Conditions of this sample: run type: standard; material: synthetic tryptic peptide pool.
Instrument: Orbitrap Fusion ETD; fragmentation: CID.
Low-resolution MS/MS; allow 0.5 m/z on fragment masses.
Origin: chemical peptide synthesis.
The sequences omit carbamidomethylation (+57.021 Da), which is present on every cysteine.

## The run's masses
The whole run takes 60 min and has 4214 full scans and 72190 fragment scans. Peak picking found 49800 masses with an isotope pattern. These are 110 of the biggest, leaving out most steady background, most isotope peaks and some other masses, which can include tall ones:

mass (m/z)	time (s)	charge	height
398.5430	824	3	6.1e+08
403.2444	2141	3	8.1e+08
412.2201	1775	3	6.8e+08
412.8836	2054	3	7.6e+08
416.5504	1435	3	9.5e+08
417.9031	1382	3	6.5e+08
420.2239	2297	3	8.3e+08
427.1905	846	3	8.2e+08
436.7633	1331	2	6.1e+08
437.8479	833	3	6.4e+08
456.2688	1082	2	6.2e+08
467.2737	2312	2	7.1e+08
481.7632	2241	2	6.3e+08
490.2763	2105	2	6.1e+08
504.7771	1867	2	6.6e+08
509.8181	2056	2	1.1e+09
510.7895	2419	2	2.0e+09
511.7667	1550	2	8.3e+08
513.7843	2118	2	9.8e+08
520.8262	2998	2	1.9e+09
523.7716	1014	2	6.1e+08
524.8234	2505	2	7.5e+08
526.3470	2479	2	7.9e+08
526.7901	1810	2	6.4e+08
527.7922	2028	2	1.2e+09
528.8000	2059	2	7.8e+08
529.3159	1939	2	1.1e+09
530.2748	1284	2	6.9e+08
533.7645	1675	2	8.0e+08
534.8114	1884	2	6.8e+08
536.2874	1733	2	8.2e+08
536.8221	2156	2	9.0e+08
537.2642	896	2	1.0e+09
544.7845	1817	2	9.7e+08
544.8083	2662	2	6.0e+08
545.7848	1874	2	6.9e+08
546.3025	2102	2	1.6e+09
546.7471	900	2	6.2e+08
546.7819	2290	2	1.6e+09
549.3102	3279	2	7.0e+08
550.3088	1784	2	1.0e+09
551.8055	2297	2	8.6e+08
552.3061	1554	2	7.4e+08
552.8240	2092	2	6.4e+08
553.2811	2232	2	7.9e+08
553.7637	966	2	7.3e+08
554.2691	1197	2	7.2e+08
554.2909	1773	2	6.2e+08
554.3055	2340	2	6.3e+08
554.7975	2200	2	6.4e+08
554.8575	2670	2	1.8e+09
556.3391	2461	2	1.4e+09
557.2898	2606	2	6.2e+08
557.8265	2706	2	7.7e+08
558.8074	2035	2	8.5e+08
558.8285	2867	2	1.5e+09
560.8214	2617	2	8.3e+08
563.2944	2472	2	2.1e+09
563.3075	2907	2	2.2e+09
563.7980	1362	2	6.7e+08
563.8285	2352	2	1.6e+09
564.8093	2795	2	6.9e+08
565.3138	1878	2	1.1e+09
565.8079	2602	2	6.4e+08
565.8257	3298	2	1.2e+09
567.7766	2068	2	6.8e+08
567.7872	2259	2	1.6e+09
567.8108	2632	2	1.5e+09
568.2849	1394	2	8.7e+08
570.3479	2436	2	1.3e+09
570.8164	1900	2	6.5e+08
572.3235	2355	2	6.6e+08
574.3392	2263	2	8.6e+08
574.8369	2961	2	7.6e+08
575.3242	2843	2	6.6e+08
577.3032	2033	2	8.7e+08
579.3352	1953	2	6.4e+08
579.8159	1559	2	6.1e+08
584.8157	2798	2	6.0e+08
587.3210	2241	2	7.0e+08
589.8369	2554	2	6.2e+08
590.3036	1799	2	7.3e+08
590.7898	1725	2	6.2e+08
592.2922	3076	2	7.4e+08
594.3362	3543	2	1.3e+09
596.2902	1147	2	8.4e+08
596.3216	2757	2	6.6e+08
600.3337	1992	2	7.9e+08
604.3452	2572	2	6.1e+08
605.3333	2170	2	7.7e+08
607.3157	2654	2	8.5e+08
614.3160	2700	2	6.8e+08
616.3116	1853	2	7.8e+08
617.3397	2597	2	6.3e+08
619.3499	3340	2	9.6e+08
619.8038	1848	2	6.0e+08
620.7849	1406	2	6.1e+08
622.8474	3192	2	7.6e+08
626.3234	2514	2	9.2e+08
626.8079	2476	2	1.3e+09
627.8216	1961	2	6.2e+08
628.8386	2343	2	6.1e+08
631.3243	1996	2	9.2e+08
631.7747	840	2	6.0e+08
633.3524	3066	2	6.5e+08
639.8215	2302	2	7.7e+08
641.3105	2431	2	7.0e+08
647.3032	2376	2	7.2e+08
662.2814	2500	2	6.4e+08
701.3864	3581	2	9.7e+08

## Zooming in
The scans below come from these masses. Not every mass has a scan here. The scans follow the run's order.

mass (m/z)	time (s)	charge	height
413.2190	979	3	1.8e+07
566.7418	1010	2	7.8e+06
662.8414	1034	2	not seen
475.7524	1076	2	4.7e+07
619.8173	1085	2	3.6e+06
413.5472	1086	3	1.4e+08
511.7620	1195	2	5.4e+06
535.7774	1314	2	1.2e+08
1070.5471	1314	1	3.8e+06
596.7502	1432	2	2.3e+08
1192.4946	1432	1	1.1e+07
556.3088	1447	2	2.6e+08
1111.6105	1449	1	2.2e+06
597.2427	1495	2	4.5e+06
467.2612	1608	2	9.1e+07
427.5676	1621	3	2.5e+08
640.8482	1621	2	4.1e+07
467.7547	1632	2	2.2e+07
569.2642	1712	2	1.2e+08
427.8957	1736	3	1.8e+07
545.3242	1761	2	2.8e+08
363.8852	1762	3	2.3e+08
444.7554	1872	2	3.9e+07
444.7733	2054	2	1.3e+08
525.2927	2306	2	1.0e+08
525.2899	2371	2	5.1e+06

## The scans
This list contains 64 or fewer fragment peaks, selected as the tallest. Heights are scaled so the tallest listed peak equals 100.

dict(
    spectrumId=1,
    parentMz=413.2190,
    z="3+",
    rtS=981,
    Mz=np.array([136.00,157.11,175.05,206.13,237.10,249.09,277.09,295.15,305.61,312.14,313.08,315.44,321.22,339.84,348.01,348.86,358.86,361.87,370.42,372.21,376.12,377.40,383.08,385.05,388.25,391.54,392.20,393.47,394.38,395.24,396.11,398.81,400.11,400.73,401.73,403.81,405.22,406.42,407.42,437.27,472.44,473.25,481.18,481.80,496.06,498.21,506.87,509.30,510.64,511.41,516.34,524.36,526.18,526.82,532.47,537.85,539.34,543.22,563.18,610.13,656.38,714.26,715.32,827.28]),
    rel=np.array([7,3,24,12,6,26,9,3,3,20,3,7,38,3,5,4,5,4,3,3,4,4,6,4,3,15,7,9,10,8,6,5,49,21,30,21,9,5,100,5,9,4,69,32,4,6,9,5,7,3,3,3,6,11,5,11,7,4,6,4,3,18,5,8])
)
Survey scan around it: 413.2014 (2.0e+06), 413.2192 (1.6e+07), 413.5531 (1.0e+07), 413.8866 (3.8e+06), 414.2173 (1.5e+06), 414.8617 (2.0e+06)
Fragment ions:
175.05 y1
312.14 y2
206.13 y3++
524.36 y4
481.18 y8++
321.22 y8+++
537.85 y9++
277.09 b2
543.22 b4
714.26 b6
827.28 b7
403.81 y7-H2O++
472.44 y8-H2O++
405.22 b7-H2O++
249.09 a2
407.42 precursor-H2O+++
715.32 b6 isotope
Best hit: YLHENGIVHR (very strong, 99%)

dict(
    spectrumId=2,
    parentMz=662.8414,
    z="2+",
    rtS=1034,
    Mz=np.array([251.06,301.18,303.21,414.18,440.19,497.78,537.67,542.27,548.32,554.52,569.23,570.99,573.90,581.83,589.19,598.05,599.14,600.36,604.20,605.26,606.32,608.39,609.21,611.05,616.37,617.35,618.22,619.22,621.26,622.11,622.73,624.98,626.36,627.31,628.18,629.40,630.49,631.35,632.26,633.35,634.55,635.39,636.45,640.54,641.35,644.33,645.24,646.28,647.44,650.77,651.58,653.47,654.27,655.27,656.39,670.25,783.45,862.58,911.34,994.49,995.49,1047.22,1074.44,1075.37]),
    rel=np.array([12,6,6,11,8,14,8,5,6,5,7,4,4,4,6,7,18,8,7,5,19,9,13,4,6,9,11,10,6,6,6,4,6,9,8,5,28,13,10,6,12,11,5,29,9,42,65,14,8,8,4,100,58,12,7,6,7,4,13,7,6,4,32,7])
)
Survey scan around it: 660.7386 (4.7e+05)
Fragment ions:
303.21 y2
440.19 y3
569.23 y4
670.25 y5
783.45 y6
911.34 y7
1074.44 y8
537.67 y8++
606.32 y9++
251.06 b2
414.18 b3
542.27 b4
627.31 a5
653.47 precursor-H2O++
1075.37 y8 isotope
Best hit: LHYQLTEHQR (very strong, 99%)

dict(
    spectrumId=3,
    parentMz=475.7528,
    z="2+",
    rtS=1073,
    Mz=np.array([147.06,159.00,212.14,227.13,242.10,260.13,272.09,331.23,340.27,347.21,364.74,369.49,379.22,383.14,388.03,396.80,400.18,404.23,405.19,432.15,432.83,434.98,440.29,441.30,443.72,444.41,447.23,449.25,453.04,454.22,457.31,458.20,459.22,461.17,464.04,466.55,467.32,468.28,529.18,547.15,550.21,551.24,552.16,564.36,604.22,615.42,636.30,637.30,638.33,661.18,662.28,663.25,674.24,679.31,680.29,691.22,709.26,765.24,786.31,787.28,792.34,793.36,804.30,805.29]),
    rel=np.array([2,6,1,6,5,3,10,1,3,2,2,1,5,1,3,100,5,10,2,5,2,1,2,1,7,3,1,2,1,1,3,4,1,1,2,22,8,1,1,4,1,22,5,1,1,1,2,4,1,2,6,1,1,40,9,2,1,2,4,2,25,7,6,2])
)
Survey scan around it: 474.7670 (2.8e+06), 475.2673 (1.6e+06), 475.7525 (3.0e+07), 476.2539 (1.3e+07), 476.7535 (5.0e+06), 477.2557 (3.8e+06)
Fragment ions:
147.06 y1
260.13 y2
347.21 y3
404.23 y4
551.24 y5
679.31 y6
340.27 y6++
792.34 y7
396.80 y7++
432.15 y8++
159.00 b2
272.09 b3
400.18 b4
547.15 b5
691.22 b7
804.30 b8
242.10 y2-H2O
662.28 y6-NH3
786.31 b8-H2O
466.55 precursor-H2O++
405.19 y4 isotope
552.16 y5 isotope
663.25 y6-NH3 isotope
680.29 y6 isotope
793.36 y7 isotope
805.29 b8 isotope
Best hit: SALQM(ox)GSIK (very strong, 99%)

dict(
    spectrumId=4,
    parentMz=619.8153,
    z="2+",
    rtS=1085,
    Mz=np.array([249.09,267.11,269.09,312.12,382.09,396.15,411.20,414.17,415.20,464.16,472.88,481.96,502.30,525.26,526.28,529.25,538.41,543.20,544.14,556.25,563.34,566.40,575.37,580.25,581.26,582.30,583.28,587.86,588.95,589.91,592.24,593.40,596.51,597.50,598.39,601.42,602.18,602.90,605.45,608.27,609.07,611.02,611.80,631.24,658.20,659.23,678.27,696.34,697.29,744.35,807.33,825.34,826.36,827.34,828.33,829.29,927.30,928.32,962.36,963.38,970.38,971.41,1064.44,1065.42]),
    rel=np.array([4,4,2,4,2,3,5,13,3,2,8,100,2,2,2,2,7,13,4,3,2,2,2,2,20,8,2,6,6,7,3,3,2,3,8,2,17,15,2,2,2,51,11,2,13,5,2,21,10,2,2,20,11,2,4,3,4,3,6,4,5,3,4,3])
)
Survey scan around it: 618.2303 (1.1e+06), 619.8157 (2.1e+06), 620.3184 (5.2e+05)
Fragment ions:
312.12 y2
411.20 y3
581.26 y5
696.34 y6
825.34 y7
962.36 y8
481.96 y8++
538.41 y9++
414.17 b3
543.20 b4
658.20 b5
828.33 b7
927.30 b8
1064.44 b9
472.88 y8-H2O++
396.15 b3-H2O
249.09 a2
611.02 precursor-H2O++
415.20 b3 isotope
544.14 b4 isotope
582.30 y5 isotope
659.23 b5 isotope
697.29 y6 isotope
826.36 y7 isotope
829.29 b7 isotope
928.32 b8 isotope
963.38 y8 isotope
1065.42 b9 isotope
Best hit: YLHEN(deam)GIVHR (very strong, 99%)

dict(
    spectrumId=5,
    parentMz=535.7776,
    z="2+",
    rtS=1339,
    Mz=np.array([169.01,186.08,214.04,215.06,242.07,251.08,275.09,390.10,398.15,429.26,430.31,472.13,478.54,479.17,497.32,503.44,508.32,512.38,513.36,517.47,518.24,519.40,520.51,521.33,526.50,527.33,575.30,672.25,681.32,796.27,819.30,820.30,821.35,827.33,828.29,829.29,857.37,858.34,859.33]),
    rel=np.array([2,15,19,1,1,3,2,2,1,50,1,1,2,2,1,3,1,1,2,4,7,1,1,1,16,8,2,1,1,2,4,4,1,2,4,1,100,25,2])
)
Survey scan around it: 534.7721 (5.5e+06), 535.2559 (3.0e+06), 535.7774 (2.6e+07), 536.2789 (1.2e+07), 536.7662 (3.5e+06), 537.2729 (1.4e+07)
Fragment ions:
857.37 y8
429.26 y8++
214.04 b2
186.08 a2
526.50 precursor-H2O++
858.34 y8 isotope
Best hit: NVPADALDQK (very strong, 99%)

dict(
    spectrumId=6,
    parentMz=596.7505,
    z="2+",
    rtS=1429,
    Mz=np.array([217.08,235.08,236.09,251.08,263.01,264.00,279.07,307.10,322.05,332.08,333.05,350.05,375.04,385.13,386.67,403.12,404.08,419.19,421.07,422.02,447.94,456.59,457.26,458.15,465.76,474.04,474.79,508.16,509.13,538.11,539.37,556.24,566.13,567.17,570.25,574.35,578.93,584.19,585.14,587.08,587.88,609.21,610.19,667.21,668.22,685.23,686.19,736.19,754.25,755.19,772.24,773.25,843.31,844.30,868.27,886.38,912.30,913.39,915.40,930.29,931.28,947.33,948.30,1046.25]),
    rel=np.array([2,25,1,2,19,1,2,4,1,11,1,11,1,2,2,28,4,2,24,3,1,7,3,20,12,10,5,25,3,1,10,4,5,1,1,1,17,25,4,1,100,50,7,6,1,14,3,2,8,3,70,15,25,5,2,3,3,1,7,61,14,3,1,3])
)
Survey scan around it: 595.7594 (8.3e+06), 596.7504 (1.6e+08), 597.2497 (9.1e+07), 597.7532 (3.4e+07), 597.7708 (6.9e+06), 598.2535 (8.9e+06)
Fragment ions:
307.10 y2
508.16 y4
609.21 y5
772.24 y6
843.31 y7
930.29 y8
465.76 y8++
539.37 y9++
263.01 b2
350.05 b3
584.19 b5
685.23 b6
886.38 b8
1046.25 b9
912.30 y8-H2O
456.59 y8-H2O++
332.08 b3-H2O
566.13 b5-H2O
667.21 b6-H2O
235.08 a2
556.24 a5
403.12 b4-H2O or y3-H2O
421.07 y3 or b4
587.88 precursor-H2O++
509.13 y4 isotope
567.17 b5-H2O isotope
585.14 b5 isotope
610.19 y5 isotope
668.22 b6-H2O isotope
686.19 b6 isotope
773.25 y6 isotope
844.30 y7 isotope
931.28 y8 isotope
Best hit: DFSAYTSNCK (very strong, 99%)

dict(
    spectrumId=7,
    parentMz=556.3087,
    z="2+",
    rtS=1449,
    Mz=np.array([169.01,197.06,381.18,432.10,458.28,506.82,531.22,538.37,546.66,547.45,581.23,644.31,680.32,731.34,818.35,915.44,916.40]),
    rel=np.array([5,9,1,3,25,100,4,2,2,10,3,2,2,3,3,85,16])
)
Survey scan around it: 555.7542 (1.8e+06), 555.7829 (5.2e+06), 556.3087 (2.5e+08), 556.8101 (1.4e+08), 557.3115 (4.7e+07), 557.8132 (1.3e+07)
Fragment ions:
432.10 y3
531.22 y4
644.31 y5
731.34 y6
818.35 y7
915.44 y8
458.28 y8++
506.82 y9++
197.06 b2
381.18 b4
581.23 b6
680.32 b7
169.01 a2
547.45 precursor-H2O++
916.40 y8 isotope
Best hit: VPPSSLVQER (very strong, 99%)

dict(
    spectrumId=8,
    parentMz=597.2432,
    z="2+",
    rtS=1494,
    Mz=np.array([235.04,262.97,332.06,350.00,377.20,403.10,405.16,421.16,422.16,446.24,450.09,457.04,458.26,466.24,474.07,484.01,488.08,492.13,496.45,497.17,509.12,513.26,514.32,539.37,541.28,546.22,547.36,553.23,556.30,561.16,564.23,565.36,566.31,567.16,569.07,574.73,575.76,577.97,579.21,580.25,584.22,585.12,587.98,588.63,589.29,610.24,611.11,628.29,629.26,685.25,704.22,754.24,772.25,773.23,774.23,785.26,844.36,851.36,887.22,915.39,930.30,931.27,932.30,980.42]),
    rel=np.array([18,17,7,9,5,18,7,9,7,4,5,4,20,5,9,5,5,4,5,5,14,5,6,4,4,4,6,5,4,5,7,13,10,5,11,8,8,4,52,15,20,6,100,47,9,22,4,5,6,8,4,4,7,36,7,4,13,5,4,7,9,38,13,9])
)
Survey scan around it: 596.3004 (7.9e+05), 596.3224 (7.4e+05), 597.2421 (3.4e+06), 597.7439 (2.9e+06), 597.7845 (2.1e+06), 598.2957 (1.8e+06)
Against scan 6, this peptide measures about 0.99 Da heavier. The peaks in common include scan 6's b2, b3, b5 and b6.
Fragment ions:
509.12 y4
610.24 y5
773.23 y6
844.36 y7
931.27 y8
262.97 b2
350.00 b3
421.16 b4
584.22 b5
685.25 b6
772.25 b7
887.22 b8
405.16 y3-NH3
492.13 y4-NH3
332.06 b3-H2O
403.10 b4-H2O
754.24 b7-H2O
235.04 a2
587.98 precursor-H2O++
585.12 b5 isotope
611.11 y5 isotope
774.23 y6 isotope
932.30 y8 isotope
Best hit: DFSAYTSN(deam)CK (very strong, 99%)

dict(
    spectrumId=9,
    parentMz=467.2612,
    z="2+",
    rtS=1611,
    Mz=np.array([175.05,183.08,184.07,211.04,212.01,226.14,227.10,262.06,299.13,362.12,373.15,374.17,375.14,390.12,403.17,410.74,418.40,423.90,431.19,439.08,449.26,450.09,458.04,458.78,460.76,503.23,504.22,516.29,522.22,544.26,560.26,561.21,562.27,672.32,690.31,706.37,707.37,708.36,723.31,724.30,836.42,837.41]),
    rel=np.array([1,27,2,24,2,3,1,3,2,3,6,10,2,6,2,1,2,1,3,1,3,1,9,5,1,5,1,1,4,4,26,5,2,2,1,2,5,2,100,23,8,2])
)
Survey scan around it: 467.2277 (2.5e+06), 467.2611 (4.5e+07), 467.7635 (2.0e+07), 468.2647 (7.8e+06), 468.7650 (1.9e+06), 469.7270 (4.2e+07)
Fragment ions:
262.06 y2
390.12 y3
503.23 y4
560.26 y5
723.31 y6
362.12 y6++
836.42 y7
211.04 b2
374.17 b3
431.19 b4
544.26 b5
672.32 b6
373.15 y3-NH3
183.08 a2
458.04 precursor-H2O++
375.14 b3 isotope
504.22 y4 isotope
561.21 y5 isotope
724.30 y6 isotope
837.41 y7 isotope
Best hit: PLYGLQSR (very strong, 99%)

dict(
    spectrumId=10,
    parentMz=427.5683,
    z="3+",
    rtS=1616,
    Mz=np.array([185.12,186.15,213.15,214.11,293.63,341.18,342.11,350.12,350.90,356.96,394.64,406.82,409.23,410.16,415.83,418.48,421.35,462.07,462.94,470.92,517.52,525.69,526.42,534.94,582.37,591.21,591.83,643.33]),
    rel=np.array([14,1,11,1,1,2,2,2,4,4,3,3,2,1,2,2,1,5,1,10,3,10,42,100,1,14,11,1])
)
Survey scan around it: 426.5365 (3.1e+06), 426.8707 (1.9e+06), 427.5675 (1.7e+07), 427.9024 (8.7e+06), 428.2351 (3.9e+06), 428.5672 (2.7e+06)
Fragment ions:
406.82 y6++
470.92 y7++
534.94 y8++
356.96 y8+++
591.21 y9++
394.64 y9+++
213.15 b2
341.18 b3
582.37 b5
185.12 a2
Best hit: VLQQLLNHCR (very strong, 99%)

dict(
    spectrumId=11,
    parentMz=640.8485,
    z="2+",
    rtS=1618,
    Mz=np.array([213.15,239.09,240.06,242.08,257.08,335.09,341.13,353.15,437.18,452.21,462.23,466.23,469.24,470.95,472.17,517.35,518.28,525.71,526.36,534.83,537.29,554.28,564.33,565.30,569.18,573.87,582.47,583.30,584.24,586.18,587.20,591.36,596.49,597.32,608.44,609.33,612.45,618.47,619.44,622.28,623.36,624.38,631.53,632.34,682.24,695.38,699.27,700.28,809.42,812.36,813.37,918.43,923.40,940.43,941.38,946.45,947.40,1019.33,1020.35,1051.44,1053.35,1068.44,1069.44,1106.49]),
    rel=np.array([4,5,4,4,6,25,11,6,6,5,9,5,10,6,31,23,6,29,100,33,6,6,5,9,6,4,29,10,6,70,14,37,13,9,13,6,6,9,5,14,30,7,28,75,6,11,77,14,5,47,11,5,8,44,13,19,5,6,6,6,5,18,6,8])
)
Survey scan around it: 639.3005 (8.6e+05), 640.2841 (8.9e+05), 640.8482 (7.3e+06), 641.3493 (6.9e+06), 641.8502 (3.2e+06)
The same neutral mass as scan 10, in a different charge state and at about the same time. Shared peaks include that scan's b2, b3, y8++ and y9++.
Fragment ions:
335.09 y2
472.17 y3
586.18 y4
699.27 y5
812.36 y6
940.43 y7
1068.44 y8
534.83 y8++
591.36 y9++
213.15 b2
341.13 b3
469.24 b4
695.38 b6
809.42 b7
946.45 b8
1106.49 b9
569.18 y4-NH3
682.24 y5-NH3
923.40 y7-NH3
1051.44 y8-NH3
452.21 b4-NH3
564.33 b5-H2O
565.30 b5-NH3
587.20 y4 isotope
700.28 y5 isotope
813.37 y6 isotope
941.38 y7 isotope
947.40 b8 isotope
1069.44 y8 isotope
Best hit: VLQQLLNHCR (very strong, 99%)

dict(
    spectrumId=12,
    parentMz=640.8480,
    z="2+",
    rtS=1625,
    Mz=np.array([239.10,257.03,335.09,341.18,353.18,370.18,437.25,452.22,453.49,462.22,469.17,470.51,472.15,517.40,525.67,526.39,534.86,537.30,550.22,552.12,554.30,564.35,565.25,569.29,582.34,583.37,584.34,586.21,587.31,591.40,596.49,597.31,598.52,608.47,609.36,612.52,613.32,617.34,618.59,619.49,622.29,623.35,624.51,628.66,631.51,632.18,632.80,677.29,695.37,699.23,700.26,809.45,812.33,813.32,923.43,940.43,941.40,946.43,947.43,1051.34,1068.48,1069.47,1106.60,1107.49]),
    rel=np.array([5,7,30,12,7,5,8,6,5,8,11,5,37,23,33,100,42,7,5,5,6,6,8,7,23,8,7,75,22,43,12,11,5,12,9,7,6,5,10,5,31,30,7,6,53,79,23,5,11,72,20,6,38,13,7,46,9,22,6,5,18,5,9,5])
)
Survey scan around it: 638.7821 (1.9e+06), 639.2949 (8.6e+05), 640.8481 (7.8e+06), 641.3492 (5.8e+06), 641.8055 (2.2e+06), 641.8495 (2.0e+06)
Same precursor as scan 11 and at about the same time. Shared peaks include that scan's y3, y4, y5, y6, y7, y8, y8++ and y9++.
Fragment ions:
335.09 y2
472.15 y3
586.21 y4
699.23 y5
812.33 y6
940.43 y7
1068.48 y8
534.86 y8++
591.40 y9++
341.18 b3
469.17 b4
582.34 b5
695.37 b6
809.45 b7
946.43 b8
1106.60 b9
923.43 y7-NH3
452.22 b4-NH3
564.35 b5-H2O
565.25 b5-NH3
677.29 b6-H2O
554.30 a5
632.18 precursor-H2O++
632.80 precursor-NH3++
583.37 b5 isotope
587.31 y4 isotope
700.26 y5 isotope
813.32 y6 isotope
941.40 y7 isotope
947.43 b8 isotope
1069.47 y8 isotope
1107.49 b9 isotope
Best hit: VLQQLLNHCR (very strong, 99%)

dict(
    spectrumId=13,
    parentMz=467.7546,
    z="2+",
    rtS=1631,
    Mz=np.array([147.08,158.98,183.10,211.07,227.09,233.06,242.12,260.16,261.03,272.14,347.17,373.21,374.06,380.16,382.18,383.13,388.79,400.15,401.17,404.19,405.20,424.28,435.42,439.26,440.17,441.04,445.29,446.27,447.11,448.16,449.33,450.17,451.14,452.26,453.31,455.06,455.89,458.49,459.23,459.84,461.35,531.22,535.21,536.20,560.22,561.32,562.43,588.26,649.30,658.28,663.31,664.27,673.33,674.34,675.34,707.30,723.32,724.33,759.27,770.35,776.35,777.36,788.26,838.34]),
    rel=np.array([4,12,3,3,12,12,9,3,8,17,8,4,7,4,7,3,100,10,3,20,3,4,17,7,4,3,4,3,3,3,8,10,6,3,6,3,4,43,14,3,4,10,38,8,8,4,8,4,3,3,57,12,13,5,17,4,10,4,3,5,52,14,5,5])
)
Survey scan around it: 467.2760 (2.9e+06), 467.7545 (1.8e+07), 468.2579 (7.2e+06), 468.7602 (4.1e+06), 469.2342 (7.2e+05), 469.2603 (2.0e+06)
Compared with scan 3, this peptide measures about 16.00 Da lighter. The peaks in common include that scan's b2, b3, b4, y1, y2, y3 and y4. Shifted by that mass: scan 3's b5 to 531.22, b7 to 675.34, b8 to 788.26, y5 to 535.21, y6 to 663.31.
Fragment ions:
147.08 y1
260.16 y2
347.17 y3
404.19 y4
535.21 y5
663.31 y6
776.35 y7
388.79 y7++
158.98 b2
272.14 b3
400.15 b4
531.22 b5
588.26 b6
675.34 b7
788.26 b8
242.12 y2-H2O
382.18 b4-H2O
658.28 b7-NH3
770.35 b8-H2O
560.22 a6
458.49 precursor-H2O++
401.17 b4 isotope
405.20 y4 isotope
536.20 y5 isotope
664.27 y6 isotope
777.36 y7 isotope
Best hit: SALQMGSIK (very strong, 99%)

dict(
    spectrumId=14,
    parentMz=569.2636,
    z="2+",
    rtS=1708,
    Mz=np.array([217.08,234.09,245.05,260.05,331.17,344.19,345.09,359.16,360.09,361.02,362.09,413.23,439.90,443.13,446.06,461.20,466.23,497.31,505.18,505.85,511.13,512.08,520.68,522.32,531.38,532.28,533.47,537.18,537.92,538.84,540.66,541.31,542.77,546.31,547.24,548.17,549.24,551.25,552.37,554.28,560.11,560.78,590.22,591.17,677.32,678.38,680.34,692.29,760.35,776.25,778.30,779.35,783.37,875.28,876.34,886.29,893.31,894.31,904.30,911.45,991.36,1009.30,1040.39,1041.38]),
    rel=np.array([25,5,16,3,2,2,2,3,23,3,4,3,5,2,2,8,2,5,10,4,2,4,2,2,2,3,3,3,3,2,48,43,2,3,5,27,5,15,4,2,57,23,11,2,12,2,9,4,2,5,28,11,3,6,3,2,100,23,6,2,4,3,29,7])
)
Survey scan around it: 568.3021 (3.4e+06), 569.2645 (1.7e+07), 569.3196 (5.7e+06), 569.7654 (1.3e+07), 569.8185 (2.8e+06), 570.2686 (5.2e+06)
Fragment ions:
234.09 y2
362.09 y3
548.17 y4
677.32 y5
778.30 y6
893.31 y7
1040.39 y8
520.68 y8++
245.05 b2
360.09 b3
461.20 b4
590.22 b5
776.25 b6
904.30 b7
991.36 b8
344.19 y3-H2O
345.09 y3-NH3
760.35 y6-H2O
875.28 y7-H2O
443.13 b4-H2O
886.29 b7-H2O
217.08 a2 or y2-NH3
560.11 precursor-H2O++
361.02 b3 isotope
549.24 y4 isotope
591.17 b5 isotope
678.38 y5 isotope
779.35 y6 isotope
894.31 y7 isotope
1041.38 y8 isotope
Best hit: PFDTEWQSK (very strong, 99%)

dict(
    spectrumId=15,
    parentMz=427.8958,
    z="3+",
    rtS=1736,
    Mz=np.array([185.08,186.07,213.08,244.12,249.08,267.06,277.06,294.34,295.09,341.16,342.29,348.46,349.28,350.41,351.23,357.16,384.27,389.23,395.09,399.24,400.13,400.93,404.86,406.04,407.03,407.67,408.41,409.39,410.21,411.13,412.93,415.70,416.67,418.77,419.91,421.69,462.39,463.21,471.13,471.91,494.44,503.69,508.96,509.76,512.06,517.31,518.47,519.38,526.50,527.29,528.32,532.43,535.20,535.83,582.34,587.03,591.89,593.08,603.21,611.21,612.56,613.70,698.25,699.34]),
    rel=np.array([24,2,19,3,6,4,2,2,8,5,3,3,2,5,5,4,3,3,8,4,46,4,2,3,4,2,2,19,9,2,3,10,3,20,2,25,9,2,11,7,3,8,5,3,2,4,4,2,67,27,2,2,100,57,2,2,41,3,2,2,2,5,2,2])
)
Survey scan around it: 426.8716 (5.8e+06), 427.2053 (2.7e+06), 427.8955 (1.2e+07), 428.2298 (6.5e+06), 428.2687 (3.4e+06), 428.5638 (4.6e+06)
Compared with scan 10, the neutral mass is about 0.98 Da heavier. The peaks in common include that scan's b2, b3, b5, y7++ and y8++.
Fragment ions:
471.13 y7++
535.20 y8++
591.89 y9++
213.08 b2
341.16 b3
582.34 b5
185.08 a2
Best hit: VLQQLLN(deam)HCR (strong, 95%)

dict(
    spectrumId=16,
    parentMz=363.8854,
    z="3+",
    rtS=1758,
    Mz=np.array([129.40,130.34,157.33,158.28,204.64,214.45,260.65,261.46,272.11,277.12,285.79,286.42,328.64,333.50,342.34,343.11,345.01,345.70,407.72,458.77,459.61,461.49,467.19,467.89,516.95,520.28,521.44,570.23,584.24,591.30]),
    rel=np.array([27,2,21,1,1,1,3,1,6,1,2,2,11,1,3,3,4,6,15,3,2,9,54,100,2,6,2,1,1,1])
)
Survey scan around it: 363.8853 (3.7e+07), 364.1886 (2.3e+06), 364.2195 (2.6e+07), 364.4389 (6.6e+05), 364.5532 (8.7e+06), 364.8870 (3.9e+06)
Fragment ions:
467.19 y8++
157.33 b2
129.40 a2 or y1-H2O
Best hit: GVGREALFLK (very strong, 99%)

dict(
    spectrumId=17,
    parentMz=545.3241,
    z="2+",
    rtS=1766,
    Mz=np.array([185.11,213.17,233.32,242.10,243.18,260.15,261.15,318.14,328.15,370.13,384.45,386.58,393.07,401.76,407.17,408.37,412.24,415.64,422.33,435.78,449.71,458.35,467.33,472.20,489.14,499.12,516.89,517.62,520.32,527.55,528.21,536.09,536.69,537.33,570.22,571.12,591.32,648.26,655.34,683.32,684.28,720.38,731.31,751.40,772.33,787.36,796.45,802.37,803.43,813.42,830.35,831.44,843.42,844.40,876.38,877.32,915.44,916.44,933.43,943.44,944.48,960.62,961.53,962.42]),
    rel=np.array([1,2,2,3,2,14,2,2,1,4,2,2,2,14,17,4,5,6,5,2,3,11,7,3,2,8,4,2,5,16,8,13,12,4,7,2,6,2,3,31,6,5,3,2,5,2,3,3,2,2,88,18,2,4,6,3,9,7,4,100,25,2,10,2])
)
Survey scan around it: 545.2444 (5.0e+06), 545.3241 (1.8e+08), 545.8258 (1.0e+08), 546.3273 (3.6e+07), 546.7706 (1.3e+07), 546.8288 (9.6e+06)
Fragment ions:
260.15 y2
407.17 y3
520.32 y4
591.32 y5
720.38 y6
876.38 y7
933.43 y8
467.33 y8++
516.89 y9++
370.13 b4
499.12 b5
570.22 b6
683.32 b7
830.35 b8
943.44 b9
242.10 y2-H2O
458.35 y8-H2O++
655.34 a7
802.37 a8
915.44 y8-H2O or a9
536.09 precursor-H2O++
571.12 b6 isotope
684.28 b7 isotope
831.44 b8 isotope
877.32 y7 isotope
944.48 b9 isotope
Best hit: GVGREALFLK (very strong, 99%)

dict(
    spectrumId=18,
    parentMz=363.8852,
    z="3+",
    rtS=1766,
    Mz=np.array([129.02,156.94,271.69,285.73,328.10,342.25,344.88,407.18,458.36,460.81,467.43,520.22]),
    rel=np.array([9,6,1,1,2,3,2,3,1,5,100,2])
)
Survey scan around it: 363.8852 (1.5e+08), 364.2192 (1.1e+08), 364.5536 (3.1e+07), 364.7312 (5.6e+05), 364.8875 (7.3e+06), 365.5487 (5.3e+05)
Fragment ions:
407.18 y3
467.43 y8++
156.94 b2
129.02 a2 or y1-H2O
Best hit: GVGREALFLK (strong, 90%)

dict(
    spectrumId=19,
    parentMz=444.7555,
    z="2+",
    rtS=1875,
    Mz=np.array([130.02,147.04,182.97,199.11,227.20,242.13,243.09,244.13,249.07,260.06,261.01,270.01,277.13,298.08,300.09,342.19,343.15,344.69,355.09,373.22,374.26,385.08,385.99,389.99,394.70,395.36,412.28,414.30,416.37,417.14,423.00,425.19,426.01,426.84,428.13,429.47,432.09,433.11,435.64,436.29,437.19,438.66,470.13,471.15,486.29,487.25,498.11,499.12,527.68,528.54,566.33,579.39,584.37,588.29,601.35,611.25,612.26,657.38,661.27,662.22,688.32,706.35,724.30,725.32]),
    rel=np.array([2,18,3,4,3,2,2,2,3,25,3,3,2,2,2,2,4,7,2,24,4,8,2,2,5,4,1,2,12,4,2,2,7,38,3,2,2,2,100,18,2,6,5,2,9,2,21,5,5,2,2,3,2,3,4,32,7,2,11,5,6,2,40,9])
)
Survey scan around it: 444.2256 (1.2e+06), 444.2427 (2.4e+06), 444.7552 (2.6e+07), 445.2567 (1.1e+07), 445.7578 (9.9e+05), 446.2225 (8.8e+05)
Fragment ions: none made
Best hit: no reliable match

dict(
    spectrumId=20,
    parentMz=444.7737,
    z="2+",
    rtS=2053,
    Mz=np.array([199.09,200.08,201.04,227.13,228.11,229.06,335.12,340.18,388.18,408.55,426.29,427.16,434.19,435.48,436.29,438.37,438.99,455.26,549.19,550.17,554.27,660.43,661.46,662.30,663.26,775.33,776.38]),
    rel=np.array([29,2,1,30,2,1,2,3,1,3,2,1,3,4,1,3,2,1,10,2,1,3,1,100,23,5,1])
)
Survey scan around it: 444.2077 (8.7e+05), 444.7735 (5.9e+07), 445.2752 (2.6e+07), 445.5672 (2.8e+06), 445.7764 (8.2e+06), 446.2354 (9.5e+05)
Fragment ions:
335.12 y3
434.19 y4
549.19 y5
662.30 y6
775.33 y7
227.13 b2
340.18 b3
455.26 b4
554.27 b5
199.09 a2
550.17 y5 isotope
663.26 y6 isotope
776.38 y7 isotope
Best hit: ILLDVSTK (very strong, 99%)

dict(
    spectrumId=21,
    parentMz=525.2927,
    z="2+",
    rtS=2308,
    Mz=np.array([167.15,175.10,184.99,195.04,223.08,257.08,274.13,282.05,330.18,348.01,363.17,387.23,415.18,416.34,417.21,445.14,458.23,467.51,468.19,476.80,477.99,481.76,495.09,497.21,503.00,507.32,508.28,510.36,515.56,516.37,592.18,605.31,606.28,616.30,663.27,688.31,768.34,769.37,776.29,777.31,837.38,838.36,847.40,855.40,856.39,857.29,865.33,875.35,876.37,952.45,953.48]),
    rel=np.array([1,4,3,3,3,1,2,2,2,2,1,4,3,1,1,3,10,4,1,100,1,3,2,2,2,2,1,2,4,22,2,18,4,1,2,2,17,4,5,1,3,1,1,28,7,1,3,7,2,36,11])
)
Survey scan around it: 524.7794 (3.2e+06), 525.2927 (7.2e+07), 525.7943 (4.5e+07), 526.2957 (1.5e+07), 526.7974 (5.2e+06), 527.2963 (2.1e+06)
Fragment ions:
175.10 y1
274.13 y2
387.23 y3
458.23 y4
605.31 y5
768.34 y6
855.40 y7
952.45 y8
476.80 y8++
195.04 b2
282.05 b3
445.14 b4
592.18 b5
663.27 b6
776.29 b7
875.35 b8
837.38 y7-H2O
516.37 precursor-H2O++
606.28 y5 isotope
769.37 y6 isotope
777.31 b7 isotope
856.39 y7 isotope
876.37 b8 isotope
953.48 y8 isotope
Best hit: PPSYFAIVR (very strong, 99%)

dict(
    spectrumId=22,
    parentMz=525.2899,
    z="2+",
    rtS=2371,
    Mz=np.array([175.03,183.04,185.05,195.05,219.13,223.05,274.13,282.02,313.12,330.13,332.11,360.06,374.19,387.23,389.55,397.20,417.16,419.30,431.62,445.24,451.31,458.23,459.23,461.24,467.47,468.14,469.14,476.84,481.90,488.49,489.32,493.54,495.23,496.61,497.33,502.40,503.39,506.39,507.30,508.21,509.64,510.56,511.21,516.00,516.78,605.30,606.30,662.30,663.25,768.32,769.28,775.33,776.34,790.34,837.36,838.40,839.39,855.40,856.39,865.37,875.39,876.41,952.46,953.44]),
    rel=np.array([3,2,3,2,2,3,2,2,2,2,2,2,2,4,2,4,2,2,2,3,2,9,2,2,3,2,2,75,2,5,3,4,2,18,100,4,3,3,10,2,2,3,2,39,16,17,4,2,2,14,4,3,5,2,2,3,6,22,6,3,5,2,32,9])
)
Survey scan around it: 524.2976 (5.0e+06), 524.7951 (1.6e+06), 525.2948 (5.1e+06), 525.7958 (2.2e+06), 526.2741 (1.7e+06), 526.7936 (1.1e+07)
Fragment ions: none made
Best hit: unknown

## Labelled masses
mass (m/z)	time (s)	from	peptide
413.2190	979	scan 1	YLHENGIVHR
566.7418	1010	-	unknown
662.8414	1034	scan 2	LHYQLTEHQR
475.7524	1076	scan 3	SALQM(ox)GSIK
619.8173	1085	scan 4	YLHEN(deam)GIVHR
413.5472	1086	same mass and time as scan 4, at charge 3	YLHEN(deam)GIVHR
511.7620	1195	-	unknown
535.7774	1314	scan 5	NVPADALDQK
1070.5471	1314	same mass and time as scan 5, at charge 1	NVPADALDQK
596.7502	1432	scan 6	DFSAYTSNCK
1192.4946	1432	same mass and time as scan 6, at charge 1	DFSAYTSNCK
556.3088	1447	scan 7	VPPSSLVQER
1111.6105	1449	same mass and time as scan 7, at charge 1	VPPSSLVQER
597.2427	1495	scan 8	DFSAYTSN(deam)CK
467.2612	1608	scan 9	PLYGLQSR
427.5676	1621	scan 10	VLQQLLNHCR
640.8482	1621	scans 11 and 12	VLQQLLNHCR
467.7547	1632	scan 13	SALQMGSIK
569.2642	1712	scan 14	PFDTEWQSK
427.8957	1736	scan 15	VLQQLLN(deam)HCR
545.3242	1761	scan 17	GVGREALFLK
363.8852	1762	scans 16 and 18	GVGREALFLK
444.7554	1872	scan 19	unknown
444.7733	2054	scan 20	ILLDVSTK
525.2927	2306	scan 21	PPSYFAIVR
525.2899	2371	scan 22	unknown